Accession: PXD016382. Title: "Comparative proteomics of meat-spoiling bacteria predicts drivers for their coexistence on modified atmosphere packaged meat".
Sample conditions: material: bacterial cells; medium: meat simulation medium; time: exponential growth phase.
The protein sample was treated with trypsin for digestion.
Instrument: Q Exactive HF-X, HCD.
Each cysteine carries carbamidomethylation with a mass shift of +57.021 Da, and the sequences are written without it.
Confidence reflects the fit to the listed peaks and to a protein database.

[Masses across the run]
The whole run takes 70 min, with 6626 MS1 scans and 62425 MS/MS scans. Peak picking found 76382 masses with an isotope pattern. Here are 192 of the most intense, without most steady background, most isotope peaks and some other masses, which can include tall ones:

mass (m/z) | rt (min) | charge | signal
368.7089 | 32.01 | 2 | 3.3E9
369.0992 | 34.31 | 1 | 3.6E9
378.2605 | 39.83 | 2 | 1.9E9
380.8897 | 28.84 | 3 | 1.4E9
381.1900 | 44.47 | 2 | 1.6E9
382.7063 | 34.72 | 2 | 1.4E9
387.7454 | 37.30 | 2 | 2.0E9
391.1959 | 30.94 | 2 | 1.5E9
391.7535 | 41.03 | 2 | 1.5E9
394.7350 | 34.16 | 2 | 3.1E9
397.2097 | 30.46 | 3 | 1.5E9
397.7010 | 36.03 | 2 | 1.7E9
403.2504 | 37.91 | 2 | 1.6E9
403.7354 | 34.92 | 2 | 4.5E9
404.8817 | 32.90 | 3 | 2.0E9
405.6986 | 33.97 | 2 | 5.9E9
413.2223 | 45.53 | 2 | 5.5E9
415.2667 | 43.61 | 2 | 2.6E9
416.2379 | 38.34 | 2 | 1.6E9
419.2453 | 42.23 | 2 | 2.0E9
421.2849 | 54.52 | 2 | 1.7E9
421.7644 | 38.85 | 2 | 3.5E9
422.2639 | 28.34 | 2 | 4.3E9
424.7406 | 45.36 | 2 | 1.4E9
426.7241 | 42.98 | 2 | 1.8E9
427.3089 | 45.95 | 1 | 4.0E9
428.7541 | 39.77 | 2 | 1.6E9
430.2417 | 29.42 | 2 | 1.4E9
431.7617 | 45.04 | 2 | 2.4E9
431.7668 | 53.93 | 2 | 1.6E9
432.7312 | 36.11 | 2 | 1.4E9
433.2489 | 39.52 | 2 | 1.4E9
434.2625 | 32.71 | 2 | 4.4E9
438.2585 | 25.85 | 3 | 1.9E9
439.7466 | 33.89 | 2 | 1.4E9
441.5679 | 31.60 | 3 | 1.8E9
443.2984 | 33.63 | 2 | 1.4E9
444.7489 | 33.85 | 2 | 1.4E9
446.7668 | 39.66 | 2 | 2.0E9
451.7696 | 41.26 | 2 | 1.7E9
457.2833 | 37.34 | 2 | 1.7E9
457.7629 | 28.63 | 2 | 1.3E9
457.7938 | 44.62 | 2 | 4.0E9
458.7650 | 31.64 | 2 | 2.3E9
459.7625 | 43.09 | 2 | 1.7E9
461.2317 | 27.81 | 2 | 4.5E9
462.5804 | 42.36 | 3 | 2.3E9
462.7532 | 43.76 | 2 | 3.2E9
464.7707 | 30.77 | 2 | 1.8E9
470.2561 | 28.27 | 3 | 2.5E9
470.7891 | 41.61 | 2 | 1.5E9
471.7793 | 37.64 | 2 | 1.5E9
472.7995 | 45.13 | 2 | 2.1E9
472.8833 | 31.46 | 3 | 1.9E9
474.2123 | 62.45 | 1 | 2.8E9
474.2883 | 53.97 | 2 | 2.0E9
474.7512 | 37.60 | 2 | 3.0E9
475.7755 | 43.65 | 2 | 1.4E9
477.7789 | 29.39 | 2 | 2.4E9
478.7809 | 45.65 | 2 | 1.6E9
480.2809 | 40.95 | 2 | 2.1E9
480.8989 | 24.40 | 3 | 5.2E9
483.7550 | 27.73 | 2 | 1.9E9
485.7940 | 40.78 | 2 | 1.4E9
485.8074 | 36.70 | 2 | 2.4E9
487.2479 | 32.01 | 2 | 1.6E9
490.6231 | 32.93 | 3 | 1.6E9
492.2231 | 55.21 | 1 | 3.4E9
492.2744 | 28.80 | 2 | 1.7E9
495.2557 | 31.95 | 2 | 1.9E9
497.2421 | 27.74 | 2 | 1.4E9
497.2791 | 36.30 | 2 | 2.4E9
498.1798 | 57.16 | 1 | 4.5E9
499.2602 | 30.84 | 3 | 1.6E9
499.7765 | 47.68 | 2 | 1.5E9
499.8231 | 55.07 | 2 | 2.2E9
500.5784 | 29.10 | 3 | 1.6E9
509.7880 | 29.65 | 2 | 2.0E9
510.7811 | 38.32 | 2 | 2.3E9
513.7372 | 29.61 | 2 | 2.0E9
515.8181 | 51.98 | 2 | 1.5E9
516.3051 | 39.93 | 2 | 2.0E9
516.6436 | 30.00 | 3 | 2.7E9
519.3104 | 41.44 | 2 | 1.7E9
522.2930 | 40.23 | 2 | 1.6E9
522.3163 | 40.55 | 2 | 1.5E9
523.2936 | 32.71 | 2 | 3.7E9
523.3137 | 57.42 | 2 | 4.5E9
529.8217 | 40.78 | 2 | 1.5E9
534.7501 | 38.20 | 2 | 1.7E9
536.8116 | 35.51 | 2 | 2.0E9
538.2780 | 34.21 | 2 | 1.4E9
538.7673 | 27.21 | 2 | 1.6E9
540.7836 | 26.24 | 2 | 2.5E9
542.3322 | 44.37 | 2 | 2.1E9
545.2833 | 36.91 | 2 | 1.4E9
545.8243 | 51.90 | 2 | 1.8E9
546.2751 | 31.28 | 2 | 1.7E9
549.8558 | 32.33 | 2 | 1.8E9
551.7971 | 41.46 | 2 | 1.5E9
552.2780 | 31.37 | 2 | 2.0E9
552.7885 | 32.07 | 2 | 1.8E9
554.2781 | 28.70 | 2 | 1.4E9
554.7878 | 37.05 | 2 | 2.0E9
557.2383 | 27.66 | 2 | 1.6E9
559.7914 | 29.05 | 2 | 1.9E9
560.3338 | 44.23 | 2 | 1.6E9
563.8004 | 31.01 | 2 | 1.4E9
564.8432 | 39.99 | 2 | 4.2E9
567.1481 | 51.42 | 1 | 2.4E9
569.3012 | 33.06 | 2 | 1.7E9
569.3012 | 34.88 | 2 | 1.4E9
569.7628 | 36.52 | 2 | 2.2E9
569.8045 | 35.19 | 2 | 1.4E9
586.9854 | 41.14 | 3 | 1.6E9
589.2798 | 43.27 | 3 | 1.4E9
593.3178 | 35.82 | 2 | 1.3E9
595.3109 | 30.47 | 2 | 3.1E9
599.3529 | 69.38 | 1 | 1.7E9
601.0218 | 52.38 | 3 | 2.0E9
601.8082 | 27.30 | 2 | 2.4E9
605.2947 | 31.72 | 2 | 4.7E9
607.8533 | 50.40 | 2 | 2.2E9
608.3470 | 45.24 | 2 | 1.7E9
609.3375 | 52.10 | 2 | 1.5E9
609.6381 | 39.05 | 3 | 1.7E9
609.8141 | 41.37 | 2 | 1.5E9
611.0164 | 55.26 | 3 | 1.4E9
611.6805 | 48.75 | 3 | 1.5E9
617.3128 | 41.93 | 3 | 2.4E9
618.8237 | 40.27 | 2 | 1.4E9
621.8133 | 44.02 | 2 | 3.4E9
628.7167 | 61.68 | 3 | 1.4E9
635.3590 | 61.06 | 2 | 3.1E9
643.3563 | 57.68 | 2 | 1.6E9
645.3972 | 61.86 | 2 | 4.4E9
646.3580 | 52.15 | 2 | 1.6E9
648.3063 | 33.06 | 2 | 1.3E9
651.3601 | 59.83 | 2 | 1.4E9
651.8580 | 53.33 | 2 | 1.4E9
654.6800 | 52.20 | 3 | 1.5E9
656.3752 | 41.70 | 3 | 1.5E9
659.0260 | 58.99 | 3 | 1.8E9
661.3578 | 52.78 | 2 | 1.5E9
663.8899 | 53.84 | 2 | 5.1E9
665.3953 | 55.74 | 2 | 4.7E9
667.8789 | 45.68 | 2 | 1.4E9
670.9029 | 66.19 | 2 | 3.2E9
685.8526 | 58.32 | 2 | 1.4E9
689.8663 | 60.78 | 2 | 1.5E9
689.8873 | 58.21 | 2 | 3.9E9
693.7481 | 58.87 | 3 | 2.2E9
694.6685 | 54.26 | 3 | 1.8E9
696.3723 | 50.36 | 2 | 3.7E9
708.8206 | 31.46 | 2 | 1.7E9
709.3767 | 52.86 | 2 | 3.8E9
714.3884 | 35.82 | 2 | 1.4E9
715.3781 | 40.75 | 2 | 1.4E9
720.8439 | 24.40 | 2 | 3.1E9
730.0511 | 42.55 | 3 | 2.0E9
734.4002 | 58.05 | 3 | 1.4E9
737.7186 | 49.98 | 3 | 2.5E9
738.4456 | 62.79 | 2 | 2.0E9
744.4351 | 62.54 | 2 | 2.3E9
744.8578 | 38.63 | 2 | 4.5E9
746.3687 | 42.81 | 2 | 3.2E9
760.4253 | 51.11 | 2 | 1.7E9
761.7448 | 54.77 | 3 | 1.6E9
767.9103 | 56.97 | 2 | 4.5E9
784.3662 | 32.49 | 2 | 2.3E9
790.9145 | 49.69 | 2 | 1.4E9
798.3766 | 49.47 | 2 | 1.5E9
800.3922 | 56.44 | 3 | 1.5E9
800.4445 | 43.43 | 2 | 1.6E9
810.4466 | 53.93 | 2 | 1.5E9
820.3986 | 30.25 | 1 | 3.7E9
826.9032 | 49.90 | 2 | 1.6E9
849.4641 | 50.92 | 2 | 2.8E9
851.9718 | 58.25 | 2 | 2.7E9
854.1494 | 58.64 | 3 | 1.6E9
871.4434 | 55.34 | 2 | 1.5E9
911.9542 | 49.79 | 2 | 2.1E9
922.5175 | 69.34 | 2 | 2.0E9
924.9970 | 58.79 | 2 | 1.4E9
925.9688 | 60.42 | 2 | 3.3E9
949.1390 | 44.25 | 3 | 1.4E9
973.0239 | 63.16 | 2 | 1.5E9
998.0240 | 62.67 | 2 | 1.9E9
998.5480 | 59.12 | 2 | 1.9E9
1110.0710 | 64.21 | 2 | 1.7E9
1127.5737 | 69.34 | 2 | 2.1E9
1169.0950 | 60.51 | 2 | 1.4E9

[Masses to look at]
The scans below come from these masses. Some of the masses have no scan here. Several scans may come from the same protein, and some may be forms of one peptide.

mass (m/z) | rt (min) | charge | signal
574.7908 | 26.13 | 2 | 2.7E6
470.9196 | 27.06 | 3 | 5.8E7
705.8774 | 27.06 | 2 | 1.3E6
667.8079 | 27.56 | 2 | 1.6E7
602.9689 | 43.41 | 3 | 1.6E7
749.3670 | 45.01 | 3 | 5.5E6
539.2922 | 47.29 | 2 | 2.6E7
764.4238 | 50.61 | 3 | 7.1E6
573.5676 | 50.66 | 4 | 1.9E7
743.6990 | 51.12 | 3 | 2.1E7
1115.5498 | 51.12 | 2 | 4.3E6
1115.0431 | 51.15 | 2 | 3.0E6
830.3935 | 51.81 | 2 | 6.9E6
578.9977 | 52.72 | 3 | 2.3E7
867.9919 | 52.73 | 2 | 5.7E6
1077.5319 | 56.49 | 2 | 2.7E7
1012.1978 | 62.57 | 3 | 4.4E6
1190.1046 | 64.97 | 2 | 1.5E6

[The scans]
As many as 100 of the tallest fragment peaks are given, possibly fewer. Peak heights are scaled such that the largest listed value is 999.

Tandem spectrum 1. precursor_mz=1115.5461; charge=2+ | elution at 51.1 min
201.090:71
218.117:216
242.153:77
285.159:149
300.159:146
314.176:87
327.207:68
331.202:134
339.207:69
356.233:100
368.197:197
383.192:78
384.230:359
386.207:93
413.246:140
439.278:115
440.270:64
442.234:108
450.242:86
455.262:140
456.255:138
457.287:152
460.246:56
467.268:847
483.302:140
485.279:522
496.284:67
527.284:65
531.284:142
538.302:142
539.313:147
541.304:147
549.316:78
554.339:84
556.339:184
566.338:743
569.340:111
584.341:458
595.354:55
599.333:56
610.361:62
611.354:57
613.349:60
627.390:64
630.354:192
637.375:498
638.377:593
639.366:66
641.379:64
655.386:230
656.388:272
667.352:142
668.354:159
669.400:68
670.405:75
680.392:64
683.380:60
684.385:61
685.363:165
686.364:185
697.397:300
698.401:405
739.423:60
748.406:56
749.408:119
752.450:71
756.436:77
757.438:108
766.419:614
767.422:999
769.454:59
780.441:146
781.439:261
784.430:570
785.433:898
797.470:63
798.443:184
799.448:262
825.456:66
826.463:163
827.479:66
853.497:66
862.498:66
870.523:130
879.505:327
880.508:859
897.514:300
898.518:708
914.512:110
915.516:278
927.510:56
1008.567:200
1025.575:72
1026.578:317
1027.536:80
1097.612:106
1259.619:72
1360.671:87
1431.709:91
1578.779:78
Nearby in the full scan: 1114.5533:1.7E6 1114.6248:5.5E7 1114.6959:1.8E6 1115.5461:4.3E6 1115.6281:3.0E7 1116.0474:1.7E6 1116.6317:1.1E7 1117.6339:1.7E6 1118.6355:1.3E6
Candidate sequences:
* EGITSYFATTMTQSHENIAK via the M+1 peak, 60%
Source protein: N-acetylglucosamine-6-phosphate deacetylase (nagA, A0AAW9JQN7), if the peptide is right
Marked peaks: 300.159 b3+, 1027.536 y9+, 1259.619 y11+, 1360.671 y12+, 1431.709 y13+, 1578.779 y14+

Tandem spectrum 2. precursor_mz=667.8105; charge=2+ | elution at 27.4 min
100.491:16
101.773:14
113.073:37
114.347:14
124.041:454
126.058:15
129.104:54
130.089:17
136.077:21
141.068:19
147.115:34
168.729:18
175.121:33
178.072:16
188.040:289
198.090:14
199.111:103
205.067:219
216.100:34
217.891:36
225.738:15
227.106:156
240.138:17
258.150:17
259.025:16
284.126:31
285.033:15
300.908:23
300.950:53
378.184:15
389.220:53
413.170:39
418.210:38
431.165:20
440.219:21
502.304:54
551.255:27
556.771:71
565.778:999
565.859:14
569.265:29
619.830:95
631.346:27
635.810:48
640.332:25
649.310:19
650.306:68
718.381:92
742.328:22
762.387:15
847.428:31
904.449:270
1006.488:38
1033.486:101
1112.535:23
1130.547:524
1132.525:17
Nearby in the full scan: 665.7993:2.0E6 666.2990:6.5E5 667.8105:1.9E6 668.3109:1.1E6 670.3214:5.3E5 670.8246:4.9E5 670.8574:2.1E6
Candidate sequences:
* GM(ox)PEGESELGGQK, 99%
Source protein: N-acetylglucosamine-6-phosphate deacetylase (nagA, A0AAW9JQN7)
Marked peaks: 129.104 y1-H2O+, 130.089 y1-NH3+, 141.068 b2-CH4SO+, 147.115 y1+, 199.111 internal PE-CO, 205.067 b2+, 227.106 internal PE, 258.150 y2-NH3+, 284.126 internal PEG, 389.220 y4+, 413.170 internal PEGE, 431.165 b4+, 502.304 y5+, 556.771 y11-H2O++, 565.778 y11++, 631.346 y6+, 635.810 parent-CH4SO++, 718.381 y7+, 847.428 y8+, 904.449 y9+, 1033.486 y10+, 1112.535 y11-H2O+, 1130.547 y11+

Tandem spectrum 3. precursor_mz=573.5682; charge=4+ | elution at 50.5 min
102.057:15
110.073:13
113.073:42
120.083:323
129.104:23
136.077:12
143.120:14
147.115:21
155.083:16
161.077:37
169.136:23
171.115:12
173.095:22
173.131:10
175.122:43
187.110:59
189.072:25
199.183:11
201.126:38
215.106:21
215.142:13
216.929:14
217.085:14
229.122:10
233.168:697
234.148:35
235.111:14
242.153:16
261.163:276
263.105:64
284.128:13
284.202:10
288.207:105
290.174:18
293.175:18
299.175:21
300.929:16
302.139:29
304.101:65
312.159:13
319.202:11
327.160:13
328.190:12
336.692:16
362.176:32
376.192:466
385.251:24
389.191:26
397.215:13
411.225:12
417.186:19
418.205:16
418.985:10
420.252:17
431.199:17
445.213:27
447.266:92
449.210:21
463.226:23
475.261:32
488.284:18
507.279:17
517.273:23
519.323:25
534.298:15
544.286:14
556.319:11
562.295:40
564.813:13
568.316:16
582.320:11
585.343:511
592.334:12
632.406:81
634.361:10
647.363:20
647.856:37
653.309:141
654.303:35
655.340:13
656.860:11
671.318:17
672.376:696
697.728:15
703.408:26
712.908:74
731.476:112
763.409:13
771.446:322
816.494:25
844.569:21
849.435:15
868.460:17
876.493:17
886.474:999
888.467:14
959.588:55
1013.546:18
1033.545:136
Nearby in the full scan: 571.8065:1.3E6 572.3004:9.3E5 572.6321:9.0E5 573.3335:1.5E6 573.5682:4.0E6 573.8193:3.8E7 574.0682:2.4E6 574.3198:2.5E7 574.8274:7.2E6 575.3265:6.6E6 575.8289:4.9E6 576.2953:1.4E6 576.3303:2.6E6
Candidate sequences:
* EAAERNPVIQGIHLEGPFVSK, 90%
Source protein: N-acetylglucosamine-6-phosphate deacetylase (nagA, A0AAW9JQN7)
Marked peaks: 102.057 a1+, 110.073 imm H, 120.083 imm F, 129.104 y1-H2O+, 147.115 y1+, 173.095 a2+, 234.148 y2+, 327.160 b6-H2O++, 507.279 y9++, 592.334 y11++, 634.361 y6+, 647.363 y12-H2O++, 647.856 y12-NH3++, 653.309 b6-H2O+, 671.318 b6+, 697.728 y19+++, 712.908 y13++, 763.409 y7+, 849.435 b8-H2O+, 876.493 y8+, 1013.546 y9+
Likely interfering peptide: LFDVSPAEIR (2+, m/z 573.82): 175.122 y1+, 261.163 b2+, 288.207 y2+, 376.192 b3+, 475.261 b4+, 562.295 b5+, 585.343 y5+, 672.376 y6+, 771.446 y7+, 886.474 y8+, 1033.545 y9+

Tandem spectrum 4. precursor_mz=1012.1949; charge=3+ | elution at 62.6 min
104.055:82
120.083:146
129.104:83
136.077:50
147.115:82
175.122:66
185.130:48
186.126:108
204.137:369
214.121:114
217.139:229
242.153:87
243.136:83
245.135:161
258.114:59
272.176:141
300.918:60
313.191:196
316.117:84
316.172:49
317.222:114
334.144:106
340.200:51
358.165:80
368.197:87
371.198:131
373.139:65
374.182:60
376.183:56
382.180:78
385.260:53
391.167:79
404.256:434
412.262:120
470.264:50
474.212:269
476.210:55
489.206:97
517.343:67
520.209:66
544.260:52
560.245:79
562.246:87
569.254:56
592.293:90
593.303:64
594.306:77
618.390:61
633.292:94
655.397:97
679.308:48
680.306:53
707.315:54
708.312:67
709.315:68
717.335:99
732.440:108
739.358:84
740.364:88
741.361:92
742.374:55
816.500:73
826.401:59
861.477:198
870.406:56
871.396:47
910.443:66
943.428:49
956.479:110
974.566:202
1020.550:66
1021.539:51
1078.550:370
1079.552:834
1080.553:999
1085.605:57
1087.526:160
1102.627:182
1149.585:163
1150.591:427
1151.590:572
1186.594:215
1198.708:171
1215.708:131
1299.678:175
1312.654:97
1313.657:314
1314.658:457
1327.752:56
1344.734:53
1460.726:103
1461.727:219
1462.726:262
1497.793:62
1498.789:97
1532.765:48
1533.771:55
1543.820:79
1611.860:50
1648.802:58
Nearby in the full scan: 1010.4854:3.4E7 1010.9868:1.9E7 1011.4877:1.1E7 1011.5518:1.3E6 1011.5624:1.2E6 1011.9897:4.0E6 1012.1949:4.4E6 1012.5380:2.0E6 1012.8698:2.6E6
Candidate sequences:
* GAIEVGKDADMVIFDQ(deam)ELQLENTISLGK, 75%
* GAIEVGKDADMVIFDQELQLENTISLGK via the M+1 peak, 15%
Source protein: N-acetylglucosamine-6-phosphate deacetylase (nagA, A0AAW9JQN7)
Marked peaks, assuming the first: 104.055 imm M, 120.083 imm F, 129.104 y1-H2O+, 147.115 y1+, 186.126 y2-H2O+, 204.137 y2+, 242.153 b3+, 317.222 y3+, 371.198 b4+, 404.256 y4+, 470.264 b5+, 517.343 y5+, 544.260 b11++, 618.390 y6+, 732.440 y7+, 861.477 y8+, 910.443 b17++, 956.479 b10+, 974.566 y9+, 1078.550 b20-H2O++, 1085.605 y10-NH3+, 1087.526 b11+, 1102.627 y10+, 1186.594 b12+, 1215.708 y11+, 1299.678 b13+

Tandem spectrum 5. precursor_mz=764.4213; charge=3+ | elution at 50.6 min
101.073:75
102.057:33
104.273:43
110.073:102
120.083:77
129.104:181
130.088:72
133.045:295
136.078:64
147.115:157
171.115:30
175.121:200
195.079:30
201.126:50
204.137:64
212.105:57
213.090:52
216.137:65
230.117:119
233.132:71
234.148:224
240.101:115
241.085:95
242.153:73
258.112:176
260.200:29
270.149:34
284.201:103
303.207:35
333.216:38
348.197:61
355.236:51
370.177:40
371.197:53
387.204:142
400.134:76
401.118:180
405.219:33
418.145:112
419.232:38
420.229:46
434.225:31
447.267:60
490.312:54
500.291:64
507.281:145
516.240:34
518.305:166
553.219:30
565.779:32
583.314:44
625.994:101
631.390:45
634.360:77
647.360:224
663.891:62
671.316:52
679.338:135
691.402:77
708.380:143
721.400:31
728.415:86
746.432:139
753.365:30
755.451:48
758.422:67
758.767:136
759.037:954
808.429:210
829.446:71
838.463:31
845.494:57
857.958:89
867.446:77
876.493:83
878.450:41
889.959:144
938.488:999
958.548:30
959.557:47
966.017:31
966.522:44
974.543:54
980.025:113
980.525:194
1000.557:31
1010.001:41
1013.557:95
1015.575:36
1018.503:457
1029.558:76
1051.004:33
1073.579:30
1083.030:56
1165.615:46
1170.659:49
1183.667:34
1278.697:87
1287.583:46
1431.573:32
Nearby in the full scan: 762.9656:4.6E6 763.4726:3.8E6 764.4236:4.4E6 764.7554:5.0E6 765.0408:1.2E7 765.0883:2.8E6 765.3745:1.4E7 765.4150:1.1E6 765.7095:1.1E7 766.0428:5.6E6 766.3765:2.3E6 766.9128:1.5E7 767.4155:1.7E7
The same neutral mass as scan 3, at another charge and at about the same time. Shared peaks include scan 3's b6+, y1+, y2+, y6+, y8+, y9+ and y9++.
Candidate sequences:
* EAAERNPVIQGIHLEGPFVSK, 99%
Source protein: N-acetylglucosamine-6-phosphate deacetylase (nagA, A0AAW9JQN7)
Marked peaks: 101.073 imm Q, 102.057 a1+, 110.073 imm H, 120.083 imm F, 129.104 y1-H2O+, 130.088 y1-NH3+, 147.115 y1+, 216.137 y2-H2O+, 234.148 y2+, 333.216 y3+, 434.225 b8++, 507.281 y9++, 583.314 b11++, 634.360 y6+, 647.360 y12-H2O++, 671.316 b6+, 708.380 b13++, 721.400 y20+++, 758.422 parent-H2O+++, 829.446 b15++, 857.958 b16++, 867.446 b8+, 876.493 y8+, 980.025 b18++, 980.525 b9+, 1013.557 y9+, 1029.558 b19++, 1165.615 b11+, 1183.667 y11+, 1278.697 b12+
Likely interfering peptide: QECPYCERPVEVVFIPDR (3+, m/z 765.04): 175.121 y1+, 258.112 b2+, 387.204 y3+, 418.145 b3+, 500.291 y4+, 746.432 y6+, 845.494 y7+, 974.543 y8+

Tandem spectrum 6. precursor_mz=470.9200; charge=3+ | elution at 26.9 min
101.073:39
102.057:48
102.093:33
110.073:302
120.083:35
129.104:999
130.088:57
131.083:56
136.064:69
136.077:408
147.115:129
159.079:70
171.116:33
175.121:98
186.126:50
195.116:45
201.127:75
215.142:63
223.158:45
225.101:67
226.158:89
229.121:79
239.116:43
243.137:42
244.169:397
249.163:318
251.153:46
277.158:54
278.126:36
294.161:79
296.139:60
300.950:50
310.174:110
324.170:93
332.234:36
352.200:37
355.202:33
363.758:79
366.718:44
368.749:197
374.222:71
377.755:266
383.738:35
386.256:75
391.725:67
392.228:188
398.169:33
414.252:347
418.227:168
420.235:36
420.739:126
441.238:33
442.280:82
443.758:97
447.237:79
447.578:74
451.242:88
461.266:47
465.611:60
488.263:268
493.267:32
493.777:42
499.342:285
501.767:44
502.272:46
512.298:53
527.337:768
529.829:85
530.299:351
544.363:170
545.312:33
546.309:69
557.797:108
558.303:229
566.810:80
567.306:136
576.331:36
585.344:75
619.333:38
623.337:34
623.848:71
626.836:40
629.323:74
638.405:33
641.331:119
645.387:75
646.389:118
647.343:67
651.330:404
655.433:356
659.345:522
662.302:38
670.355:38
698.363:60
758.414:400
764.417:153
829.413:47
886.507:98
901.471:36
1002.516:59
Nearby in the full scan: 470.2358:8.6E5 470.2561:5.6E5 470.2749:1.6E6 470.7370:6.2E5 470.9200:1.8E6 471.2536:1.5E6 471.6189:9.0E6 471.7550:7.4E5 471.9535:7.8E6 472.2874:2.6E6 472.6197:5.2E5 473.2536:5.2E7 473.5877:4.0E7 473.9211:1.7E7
Candidate sequences:
* ASHITHLYNAQR, 99%
Source protein: N-acetylglucosamine-6-phosphate deacetylase (nagA, A0AAW9JQN7)
Marked peaks: 101.073 imm Q, 110.073 imm H, 131.083 a2+, 136.077 imm Y, 159.079 b2+, 175.121 y1+, 278.126 b3-H2O+, 296.139 b3+, 324.170 b6++, 352.200 internal HIT, 374.222 y3+, 418.227 y10+++, 447.237 y11+++, 451.242 y7++, 488.263 y4+, 501.767 y8++, 502.272 y8++ M+1, 558.303 y9++, 626.836 y10++, 629.323 b6-H2O+, 651.330 y5+, 670.355 y11++, 764.417 y6+, 901.471 y7+, 1002.516 y8+
Likely interfering peptide: RGTVIKVEGTQPK (3+, m/z 471.62): 147.115 y1+, 244.169 y2+, 414.252 b4+, 527.337 b5+, 530.299 y5+, 655.433 b6+, 659.345 y6+, 758.414 y7+, 886.507 y8+

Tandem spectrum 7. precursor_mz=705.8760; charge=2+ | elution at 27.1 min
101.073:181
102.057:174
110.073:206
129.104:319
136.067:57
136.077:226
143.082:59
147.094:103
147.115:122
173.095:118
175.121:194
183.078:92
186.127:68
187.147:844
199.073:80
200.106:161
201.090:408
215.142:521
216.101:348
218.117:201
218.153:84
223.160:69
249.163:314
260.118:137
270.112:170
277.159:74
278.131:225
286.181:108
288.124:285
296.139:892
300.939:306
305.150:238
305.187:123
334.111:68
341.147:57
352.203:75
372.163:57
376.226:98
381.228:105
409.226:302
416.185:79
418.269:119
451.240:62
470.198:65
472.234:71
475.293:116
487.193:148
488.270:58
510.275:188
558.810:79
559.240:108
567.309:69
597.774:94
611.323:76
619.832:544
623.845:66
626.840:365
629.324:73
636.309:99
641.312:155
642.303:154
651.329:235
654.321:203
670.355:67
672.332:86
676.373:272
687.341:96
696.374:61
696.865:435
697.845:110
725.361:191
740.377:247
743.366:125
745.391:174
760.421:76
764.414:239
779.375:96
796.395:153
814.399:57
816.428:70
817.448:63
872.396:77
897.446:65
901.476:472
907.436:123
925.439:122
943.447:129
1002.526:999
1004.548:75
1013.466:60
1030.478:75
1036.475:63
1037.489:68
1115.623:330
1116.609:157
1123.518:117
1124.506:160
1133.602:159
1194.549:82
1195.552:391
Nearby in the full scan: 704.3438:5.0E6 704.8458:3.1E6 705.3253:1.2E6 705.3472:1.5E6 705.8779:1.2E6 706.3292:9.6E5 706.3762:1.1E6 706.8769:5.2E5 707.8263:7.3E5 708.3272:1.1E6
Same neutral mass as scan 6, at another charge and at about the same time. Shared peaks include scan 6's y1+, y5+, y6+, y7+, y7++, y8+, y10++ and y11++.
Candidate sequences:
* ASHITHLYNAQR, 99%
Source protein: N-acetylglucosamine-6-phosphate deacetylase (nagA, A0AAW9JQN7)
Marked peaks: 101.073 imm Q, 110.073 imm H, 136.077 imm Y, 175.121 y1+, 278.131 b3-H2O+, 296.139 b3+, 352.203 internal HIT, 381.228 a4+, 409.226 b4+, 451.240 y7++, 510.275 b5+, 626.840 y10++, 629.324 b6-H2O+, 651.329 y5+, 670.355 y11++, 696.865 parent-H2O++, 760.421 b7+, 764.414 y6+, 901.476 y7+, 1002.526 y8+

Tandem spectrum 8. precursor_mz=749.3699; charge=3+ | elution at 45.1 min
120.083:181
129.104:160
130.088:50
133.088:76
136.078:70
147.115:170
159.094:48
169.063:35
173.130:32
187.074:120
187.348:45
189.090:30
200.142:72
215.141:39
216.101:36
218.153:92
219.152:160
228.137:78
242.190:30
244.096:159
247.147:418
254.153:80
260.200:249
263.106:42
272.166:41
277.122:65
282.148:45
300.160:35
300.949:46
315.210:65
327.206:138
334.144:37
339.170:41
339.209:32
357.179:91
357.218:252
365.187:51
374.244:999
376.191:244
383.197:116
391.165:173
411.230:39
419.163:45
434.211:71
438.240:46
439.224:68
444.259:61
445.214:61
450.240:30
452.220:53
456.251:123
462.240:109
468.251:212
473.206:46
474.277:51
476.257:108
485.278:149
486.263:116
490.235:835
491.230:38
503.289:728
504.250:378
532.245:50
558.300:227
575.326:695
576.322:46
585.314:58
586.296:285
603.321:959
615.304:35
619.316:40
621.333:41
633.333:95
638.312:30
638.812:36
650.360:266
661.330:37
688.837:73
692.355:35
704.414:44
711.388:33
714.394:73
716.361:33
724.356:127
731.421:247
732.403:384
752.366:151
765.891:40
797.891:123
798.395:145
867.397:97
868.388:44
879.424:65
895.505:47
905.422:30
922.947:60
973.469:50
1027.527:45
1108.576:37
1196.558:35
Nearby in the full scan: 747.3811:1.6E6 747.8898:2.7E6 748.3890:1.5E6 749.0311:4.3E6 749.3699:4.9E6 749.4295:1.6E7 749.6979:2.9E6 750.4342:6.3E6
Candidate sequences:
* EGITSYFATTM(ox)TQSHENIAK via the M+1 peak, 90%
Source protein: N-acetylglucosamine-6-phosphate deacetylase (nagA, A0AAW9JQN7)
Marked peaks: 120.083 imm F, 129.104 y1-H2O+, 130.088 y1-NH3+, 136.078 imm Y, 147.115 y1+, 169.063 b2-H2O+, 187.074 b2+, 200.142 y2-H2O+, 218.153 y2+, 272.166 a3+, 282.148 b3-H2O+, 300.160 b3+, 383.197 b4-H2O+, 638.312 y11++, 638.812 y11++ M+1, 688.837 y12++, 692.355 y13-CH4SO++, 711.388 y6+, 724.356 y13++, 765.891 y14-CH4SO++, 797.891 y14++, 798.395 y14++ M+1, 879.424 y15++, 922.947 y16++, 973.469 y17++, 1027.527 y9+

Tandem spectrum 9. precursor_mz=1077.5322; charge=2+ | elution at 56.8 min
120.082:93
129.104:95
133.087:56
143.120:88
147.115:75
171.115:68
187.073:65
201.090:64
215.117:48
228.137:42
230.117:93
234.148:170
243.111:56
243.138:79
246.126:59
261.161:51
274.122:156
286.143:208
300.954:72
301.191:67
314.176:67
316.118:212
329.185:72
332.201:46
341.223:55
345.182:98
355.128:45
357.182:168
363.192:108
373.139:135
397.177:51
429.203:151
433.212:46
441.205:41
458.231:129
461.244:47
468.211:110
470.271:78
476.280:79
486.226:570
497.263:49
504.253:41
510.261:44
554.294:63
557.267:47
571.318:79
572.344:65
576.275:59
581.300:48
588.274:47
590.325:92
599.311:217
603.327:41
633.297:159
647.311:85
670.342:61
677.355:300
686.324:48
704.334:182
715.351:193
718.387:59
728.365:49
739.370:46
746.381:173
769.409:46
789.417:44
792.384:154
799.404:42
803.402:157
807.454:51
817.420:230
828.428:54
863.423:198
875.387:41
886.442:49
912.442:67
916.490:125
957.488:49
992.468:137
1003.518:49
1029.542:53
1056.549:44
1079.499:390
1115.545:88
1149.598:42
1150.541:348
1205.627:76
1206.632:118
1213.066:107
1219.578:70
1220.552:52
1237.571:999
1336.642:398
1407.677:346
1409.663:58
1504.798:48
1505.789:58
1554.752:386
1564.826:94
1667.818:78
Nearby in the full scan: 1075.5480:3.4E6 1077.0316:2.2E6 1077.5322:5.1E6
Candidate sequences: unknown

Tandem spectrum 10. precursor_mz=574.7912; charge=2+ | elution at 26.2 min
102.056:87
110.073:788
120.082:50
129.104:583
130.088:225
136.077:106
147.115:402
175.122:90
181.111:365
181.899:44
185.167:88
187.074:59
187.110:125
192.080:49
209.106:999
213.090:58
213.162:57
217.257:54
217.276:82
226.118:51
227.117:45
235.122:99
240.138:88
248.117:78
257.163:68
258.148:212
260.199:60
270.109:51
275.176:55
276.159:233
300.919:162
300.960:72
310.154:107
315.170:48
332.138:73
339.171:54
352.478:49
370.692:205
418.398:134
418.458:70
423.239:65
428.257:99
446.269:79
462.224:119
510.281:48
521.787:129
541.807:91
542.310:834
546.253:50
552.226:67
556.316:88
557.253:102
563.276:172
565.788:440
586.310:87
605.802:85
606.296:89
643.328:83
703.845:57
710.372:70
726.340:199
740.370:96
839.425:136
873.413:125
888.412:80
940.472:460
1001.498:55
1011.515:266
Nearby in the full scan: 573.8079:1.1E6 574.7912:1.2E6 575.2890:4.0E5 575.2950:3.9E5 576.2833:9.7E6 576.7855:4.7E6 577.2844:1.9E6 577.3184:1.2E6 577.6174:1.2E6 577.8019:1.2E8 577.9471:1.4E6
Candidate sequences:
* HATIYTGEEK, 99%
Source protein: N-acetylglucosamine-6-phosphate deacetylase (nagA, A0AAW9JQN7)
Marked peaks: 102.056 imm E, 110.073 imm H, 129.104 y1-H2O+, 130.088 y1-NH3+, 136.077 imm Y, 147.115 y1+, 181.111 a2+, 187.074 internal GE, 209.106 b2+, 258.148 y2-H2O+, 276.159 y2+, 310.154 b3+, 423.239 b4+, 462.224 y4+, 546.253 y5-NH3+, 563.276 y5+, 565.788 parent-H2O++, 586.310 b5+, 726.340 y6+, 839.425 y7+, 873.413 b8+, 940.472 y8+, 1011.515 y9+

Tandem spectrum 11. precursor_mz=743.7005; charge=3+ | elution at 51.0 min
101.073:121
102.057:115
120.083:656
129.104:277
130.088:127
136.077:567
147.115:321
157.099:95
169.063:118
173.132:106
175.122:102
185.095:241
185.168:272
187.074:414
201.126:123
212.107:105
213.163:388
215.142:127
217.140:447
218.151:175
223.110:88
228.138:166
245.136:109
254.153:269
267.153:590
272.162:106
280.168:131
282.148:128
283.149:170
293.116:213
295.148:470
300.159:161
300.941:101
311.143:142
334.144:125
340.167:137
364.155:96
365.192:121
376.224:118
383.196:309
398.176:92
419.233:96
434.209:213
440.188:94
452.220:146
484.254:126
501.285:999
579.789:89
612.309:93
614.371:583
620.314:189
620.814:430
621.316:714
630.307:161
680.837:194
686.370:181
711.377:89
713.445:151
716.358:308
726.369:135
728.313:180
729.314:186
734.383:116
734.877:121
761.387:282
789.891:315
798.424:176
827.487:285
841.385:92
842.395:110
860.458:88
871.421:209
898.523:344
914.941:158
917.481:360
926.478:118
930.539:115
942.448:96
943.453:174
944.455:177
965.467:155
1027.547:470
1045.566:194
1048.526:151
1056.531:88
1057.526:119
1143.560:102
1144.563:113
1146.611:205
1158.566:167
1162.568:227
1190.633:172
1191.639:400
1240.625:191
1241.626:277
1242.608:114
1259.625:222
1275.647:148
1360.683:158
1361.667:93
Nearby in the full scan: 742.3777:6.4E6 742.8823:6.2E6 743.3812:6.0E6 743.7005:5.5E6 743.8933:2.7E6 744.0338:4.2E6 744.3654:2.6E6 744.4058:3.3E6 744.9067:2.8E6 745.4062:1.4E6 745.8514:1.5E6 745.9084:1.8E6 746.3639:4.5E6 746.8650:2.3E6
Candidate sequences:
* EGITSYFATTMTQSHENIAK, 99%
Source protein: N-acetylglucosamine-6-phosphate deacetylase (nagA, A0AAW9JQN7)
Marked peaks: 101.073 imm Q, 102.057 a1+, 120.083 imm F, 129.104 y1-H2O+, 130.088 y1-NH3+, 136.077 imm Y, 147.115 y1+, 169.063 b2-H2O+, 187.074 b2+, 201.126 y2-NH3+, 218.151 y2+, 272.162 a3+, 282.148 b3-H2O+, 300.159 b3+, 334.144 internal TTM, 383.196 b4-H2O+, 398.176 internal SYF, 579.789 y10++, 621.316 y11-H2O++, 630.307 y11++, 680.837 y12++, 711.377 y6+, 716.358 y13++, 789.891 y14++, 798.424 y7+, 871.421 y15++, 914.941 y16++, 926.478 y8+, 965.467 y17++, 1158.566 y10+, 1242.608 y11-NH3+, 1259.625 y11+, 1360.683 y12+

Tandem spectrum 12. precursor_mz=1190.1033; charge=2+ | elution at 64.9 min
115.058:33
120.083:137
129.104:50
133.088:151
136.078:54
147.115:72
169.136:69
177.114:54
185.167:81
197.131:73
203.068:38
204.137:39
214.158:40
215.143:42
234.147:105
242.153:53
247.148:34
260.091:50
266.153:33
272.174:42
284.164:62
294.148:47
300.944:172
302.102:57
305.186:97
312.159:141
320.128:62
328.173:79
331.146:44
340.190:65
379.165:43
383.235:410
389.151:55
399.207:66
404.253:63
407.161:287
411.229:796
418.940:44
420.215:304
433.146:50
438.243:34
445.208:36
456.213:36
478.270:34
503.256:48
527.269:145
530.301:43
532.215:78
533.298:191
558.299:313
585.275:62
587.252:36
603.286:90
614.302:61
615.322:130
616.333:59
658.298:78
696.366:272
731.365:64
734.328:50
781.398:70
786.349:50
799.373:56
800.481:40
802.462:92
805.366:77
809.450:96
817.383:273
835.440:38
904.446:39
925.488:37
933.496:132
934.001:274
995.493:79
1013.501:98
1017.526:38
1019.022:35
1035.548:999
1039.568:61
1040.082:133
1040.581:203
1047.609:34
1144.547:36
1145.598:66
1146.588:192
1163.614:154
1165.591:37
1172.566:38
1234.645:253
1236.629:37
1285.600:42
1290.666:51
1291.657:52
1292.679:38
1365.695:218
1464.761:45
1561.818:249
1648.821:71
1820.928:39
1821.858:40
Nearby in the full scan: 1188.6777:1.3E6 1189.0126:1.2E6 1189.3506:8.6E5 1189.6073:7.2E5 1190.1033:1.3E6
Candidate sequences:
* DADMVIFDQELQLENTISLGK, 40%
Source protein: N-acetylglucosamine-6-phosphate deacetylase (nagA, A0AAW9JQN7), if the peptide is right
Marked peaks: 120.083 imm F, 129.104 y1-H2O+, 147.115 y1+, 204.137 y2+, 302.102 b3+, 404.253 y4+, 433.146 b4+, 532.215 b5+, 1039.568 y18++

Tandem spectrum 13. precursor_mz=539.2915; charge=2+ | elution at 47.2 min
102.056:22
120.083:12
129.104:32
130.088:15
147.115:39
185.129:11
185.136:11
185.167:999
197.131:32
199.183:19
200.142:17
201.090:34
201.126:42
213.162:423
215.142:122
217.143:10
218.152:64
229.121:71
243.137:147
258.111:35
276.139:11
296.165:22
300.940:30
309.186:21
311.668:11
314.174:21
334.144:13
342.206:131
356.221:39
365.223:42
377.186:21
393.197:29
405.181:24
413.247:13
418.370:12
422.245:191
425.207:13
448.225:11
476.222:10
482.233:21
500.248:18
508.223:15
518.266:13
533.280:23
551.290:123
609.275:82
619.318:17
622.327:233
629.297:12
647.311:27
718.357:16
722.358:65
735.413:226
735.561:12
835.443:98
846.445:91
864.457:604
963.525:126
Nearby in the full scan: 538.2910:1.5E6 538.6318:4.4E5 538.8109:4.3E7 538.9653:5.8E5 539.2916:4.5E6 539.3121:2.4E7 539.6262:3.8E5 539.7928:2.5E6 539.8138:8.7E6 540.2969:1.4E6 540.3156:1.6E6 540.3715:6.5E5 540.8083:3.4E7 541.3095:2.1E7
Candidate sequences:
* IELITDSMR, 90%
Source protein: N-acetylglucosamine-6-phosphate deacetylase (nagA, A0AAW9JQN7)
Marked peaks: 102.056 imm E, 215.142 a2+, 243.137 b2+, 356.221 b3+, 393.197 y3+, 508.223 y4+, 609.275 y5+, 722.358 y6+, 835.443 y7+
Likely interfering peptide: IVELAEGFAK (2+, m/z 538.81): 147.115 y1+, 213.162 b2+, 218.152 y2+, 342.206 b3+, 365.223 y3+, 422.245 y4+, 551.290 y5+, 622.327 y6+, 735.413 y7+, 864.457 y8+, 963.525 y9+

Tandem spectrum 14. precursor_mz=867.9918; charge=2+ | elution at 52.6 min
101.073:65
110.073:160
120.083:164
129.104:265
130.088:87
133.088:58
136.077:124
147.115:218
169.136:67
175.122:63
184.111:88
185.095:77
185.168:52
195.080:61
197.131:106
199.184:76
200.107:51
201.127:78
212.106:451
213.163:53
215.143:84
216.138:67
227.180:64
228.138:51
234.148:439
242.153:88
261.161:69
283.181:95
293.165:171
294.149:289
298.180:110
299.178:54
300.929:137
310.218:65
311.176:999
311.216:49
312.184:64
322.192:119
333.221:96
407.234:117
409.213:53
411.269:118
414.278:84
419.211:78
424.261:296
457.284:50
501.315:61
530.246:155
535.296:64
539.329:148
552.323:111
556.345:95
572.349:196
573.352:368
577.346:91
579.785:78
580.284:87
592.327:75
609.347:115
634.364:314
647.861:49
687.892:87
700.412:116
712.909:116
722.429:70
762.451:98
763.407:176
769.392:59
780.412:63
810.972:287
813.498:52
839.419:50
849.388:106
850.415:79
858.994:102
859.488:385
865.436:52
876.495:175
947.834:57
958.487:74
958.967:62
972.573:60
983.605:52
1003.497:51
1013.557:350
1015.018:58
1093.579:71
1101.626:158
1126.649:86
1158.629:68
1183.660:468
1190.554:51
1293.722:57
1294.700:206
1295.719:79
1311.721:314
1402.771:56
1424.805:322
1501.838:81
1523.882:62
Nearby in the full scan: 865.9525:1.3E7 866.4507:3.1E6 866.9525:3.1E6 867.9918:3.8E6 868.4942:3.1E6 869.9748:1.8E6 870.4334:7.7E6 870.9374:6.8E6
Against scan 5, this peptide measures about 556.27 Da lighter. Shared peaks include that scan's y1+, y2+, y3+, y6+, y8+, y9+ and y11+. Moved by the same mass: that scan's b8+ to 311.176 (b3+ here), b9+ to 424.261 (b4+ here), b11+ to 609.347 (b6+ here), b12+ to 722.429 (b7+ here).
Candidate sequences:
* NPVIQGIHLEGPFVSK, 99%
Source protein: N-acetylglucosamine-6-phosphate deacetylase (nagA, A0AAW9JQN7)
Marked peaks: 101.073 imm Q, 110.073 imm H, 120.083 imm F, 129.104 y1-H2O+, 130.088 y1-NH3+, 147.115 y1+, 169.136 internal PV-CO, 184.111 a2+, 185.168 internal VI-CO, 195.080 b2-NH3+, 197.131 internal PV, 212.106 b2+, 213.163 internal VI, 216.138 y2-H2O+, 234.148 y2+, 242.153 internal IQ, 283.181 a3+, 293.165 b3-H2O+, 294.149 b3-NH3+, 299.178 internal IQG, 310.218 internal PVI, 311.176 b3+, 333.221 y3+, 407.234 b4-NH3+, 424.261 b4+, 535.296 b5-NH3+, 552.323 b5+, 577.346 y5+, 592.327 y11++, 609.347 b6+, 634.364 y6+, 712.909 y13++, 722.429 b7+, 762.451 y14++, 763.407 y7+, 810.972 y15++, 858.994 parent-H2O++, 859.488 b8+, 876.495 y8+, 972.573 b9+, 1013.557 y9+, 1101.626 b10+, 1126.649 y10+, 1158.629 b11+, 1183.660 y11+, 1293.722 y12-H2O+, 1294.700 y12-NH3+, 1311.721 y12+, 1402.771 b13+, 1424.805 y13+, 1501.838 b14+, 1523.882 y14+

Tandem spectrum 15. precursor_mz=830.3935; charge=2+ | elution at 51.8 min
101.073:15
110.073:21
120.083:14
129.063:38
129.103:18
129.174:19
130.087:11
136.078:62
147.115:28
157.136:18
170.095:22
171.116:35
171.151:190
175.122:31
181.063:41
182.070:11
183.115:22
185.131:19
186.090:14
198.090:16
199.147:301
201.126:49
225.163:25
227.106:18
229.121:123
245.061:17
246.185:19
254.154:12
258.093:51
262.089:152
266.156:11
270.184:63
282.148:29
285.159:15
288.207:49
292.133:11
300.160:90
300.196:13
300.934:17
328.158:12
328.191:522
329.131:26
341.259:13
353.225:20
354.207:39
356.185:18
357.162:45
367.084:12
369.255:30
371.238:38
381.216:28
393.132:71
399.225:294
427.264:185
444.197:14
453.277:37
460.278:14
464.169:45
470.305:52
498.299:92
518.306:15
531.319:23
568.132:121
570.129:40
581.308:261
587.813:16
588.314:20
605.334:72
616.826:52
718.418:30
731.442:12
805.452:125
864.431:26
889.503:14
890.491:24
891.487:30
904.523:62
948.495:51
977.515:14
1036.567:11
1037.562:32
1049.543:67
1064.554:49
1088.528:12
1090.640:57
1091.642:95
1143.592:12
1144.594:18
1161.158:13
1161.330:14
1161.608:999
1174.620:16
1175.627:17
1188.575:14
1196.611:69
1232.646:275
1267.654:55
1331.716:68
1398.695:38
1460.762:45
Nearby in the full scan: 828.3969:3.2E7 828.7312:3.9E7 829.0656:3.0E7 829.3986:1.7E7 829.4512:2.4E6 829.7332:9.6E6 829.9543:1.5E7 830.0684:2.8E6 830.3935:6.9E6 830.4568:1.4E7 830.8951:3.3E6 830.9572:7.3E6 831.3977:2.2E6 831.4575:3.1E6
Candidate sequences:
* NM(ox)MAFTGCSIADVVK, 90%
Source protein: N-acetylglucosamine-6-phosphate deacetylase (nagA, A0AAW9JQN7)
Marked peaks: 120.083 imm F, 129.103 y1-H2O+, 130.087 y1-NH3+, 147.115 y1+, 198.090 b2-CH4SO+, 245.061 b2-NH3+, 246.185 y2+, 262.089 b2+, 329.131 b3-CH4SO+, 393.132 b3+, 460.278 y4+, 464.169 b4+, 531.319 y5+, 731.442 y7+, 948.495 y9+, 1049.543 y10+, 1196.611 y11+, 1267.654 y12+, 1398.695 y13+
Likely interfering peptide: VVEVAPCVSISTELR (2+, m/z 829.95): 175.122 y1+, 199.147 b2+, 288.207 y2+, 328.191 b3+, 427.264 b4+, 498.299 b5+, 605.334 y5+, 718.418 y6+, 805.452 y7+, 904.523 y8+, 1064.554 y9+, 1161.608 y10+, 1232.646 y11+, 1331.716 y12+, 1460.762 y13+

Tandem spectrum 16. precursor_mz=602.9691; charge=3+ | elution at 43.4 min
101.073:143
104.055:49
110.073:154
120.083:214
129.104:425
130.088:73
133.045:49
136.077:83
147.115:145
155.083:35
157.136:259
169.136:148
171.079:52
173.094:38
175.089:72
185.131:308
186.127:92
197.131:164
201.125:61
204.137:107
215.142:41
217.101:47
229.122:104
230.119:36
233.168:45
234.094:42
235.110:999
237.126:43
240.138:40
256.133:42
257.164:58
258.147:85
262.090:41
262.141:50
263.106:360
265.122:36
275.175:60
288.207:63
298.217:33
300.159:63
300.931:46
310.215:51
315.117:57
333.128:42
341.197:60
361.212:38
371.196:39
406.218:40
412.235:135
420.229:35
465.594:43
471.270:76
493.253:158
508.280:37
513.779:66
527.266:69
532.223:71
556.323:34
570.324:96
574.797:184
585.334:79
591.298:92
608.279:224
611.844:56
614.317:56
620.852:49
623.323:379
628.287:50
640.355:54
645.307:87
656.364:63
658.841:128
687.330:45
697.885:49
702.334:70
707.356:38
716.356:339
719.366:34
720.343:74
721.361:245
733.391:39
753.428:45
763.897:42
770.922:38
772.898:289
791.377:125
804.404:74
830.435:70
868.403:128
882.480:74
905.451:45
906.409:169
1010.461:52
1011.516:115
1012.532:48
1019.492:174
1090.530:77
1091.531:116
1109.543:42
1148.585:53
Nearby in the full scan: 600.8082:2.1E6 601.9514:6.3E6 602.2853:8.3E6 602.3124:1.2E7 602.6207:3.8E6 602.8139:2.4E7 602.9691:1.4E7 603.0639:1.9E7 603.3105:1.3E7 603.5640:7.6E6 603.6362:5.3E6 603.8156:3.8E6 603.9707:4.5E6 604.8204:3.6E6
Candidate sequences:
* DFIDAPHEEIIDAHGK, 99%
Source protein: N-acetylglucosamine-6-phosphate deacetylase (nagA, A0AAW9JQN7)
Marked peaks: 110.073 imm H, 120.083 imm F, 129.104 y1-H2O+, 130.088 y1-NH3+, 147.115 y1+, 186.127 y2-H2O+, 204.137 y2+, 235.110 a2+, 263.106 b2+, 300.159 internal IDA, 341.197 y3+, 412.235 y4+, 527.266 y5+, 574.797 y10++, 614.317 y11-H2O++, 623.323 y11++, 640.355 y6+, 658.841 y12++, 707.356 y13-H2O++, 716.356 y13++, 753.428 y7+, 763.897 y14-H2O++, 772.898 y14++, 882.480 y8+, 1011.516 y9+, 1148.585 y10+
Likely interfering peptide: KCNELGKPVITATQM(ox)LDSMQK (4+, m/z 602.81): 275.175 y2+, 406.218 y3+, 493.253 y4+, 532.223 b4+, 608.279 y5+, 645.307 b5+, 702.334 b6+, 721.361 y6+, 830.435 b7+, 868.403 y7+

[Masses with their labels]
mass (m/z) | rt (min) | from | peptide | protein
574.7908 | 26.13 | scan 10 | HATIYTGEEK | nagA
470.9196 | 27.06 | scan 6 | ASHITHLYNAQR | nagA
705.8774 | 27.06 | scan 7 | ASHITHLYNAQR | nagA
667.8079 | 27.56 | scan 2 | GM(ox)PEGESELGGQK | nagA
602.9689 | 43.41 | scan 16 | DFIDAPHEEIIDAHGK | nagA
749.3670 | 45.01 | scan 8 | EGITSYFATTM(ox)TQSHENIAK via the M+1 peak | nagA
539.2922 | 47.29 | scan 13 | IELITDSMR | nagA
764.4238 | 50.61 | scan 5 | EAAERNPVIQGIHLEGPFVSK | nagA
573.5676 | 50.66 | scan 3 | EAAERNPVIQGIHLEGPFVSK | nagA
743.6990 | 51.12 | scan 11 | EGITSYFATTMTQSHENIAK | nagA
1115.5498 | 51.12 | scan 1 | EGITSYFATTMTQSHENIAK via the M+1 peak (uncertain) | nagA, if the peptide is right
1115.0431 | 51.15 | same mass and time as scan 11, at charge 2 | EGITSYFATTMTQSHENIAK | nagA
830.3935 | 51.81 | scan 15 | NM(ox)MAFTGCSIADVVK | nagA
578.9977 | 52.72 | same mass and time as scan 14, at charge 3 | NPVIQGIHLEGPFVSK | nagA
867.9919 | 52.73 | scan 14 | NPVIQGIHLEGPFVSK | nagA
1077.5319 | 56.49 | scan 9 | unknown | -
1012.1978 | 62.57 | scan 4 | GAIEVGKDADMVIFDQ(deam)ELQLENTISLGK (uncertain) | nagA
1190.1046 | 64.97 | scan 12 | DADMVIFDQELQLENTISLGK (only a guess) | nagA, if the peptide is right

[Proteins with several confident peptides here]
- Scans 2, 3, 4, 5, 6, 7, 8, 10, 11, 13, 14, 15 and 16: 10 peptides of N-acetylglucosamine-6-phosphate deacetylase (nagA, A0AAW9JQN7). These scans cover residues 8-17, 37-52, 89-108, 115-135, 208-219, 266-274, 277-289, 317-331 and 347-374 of its 377 residues. Scans 1 and 12 may belong here too.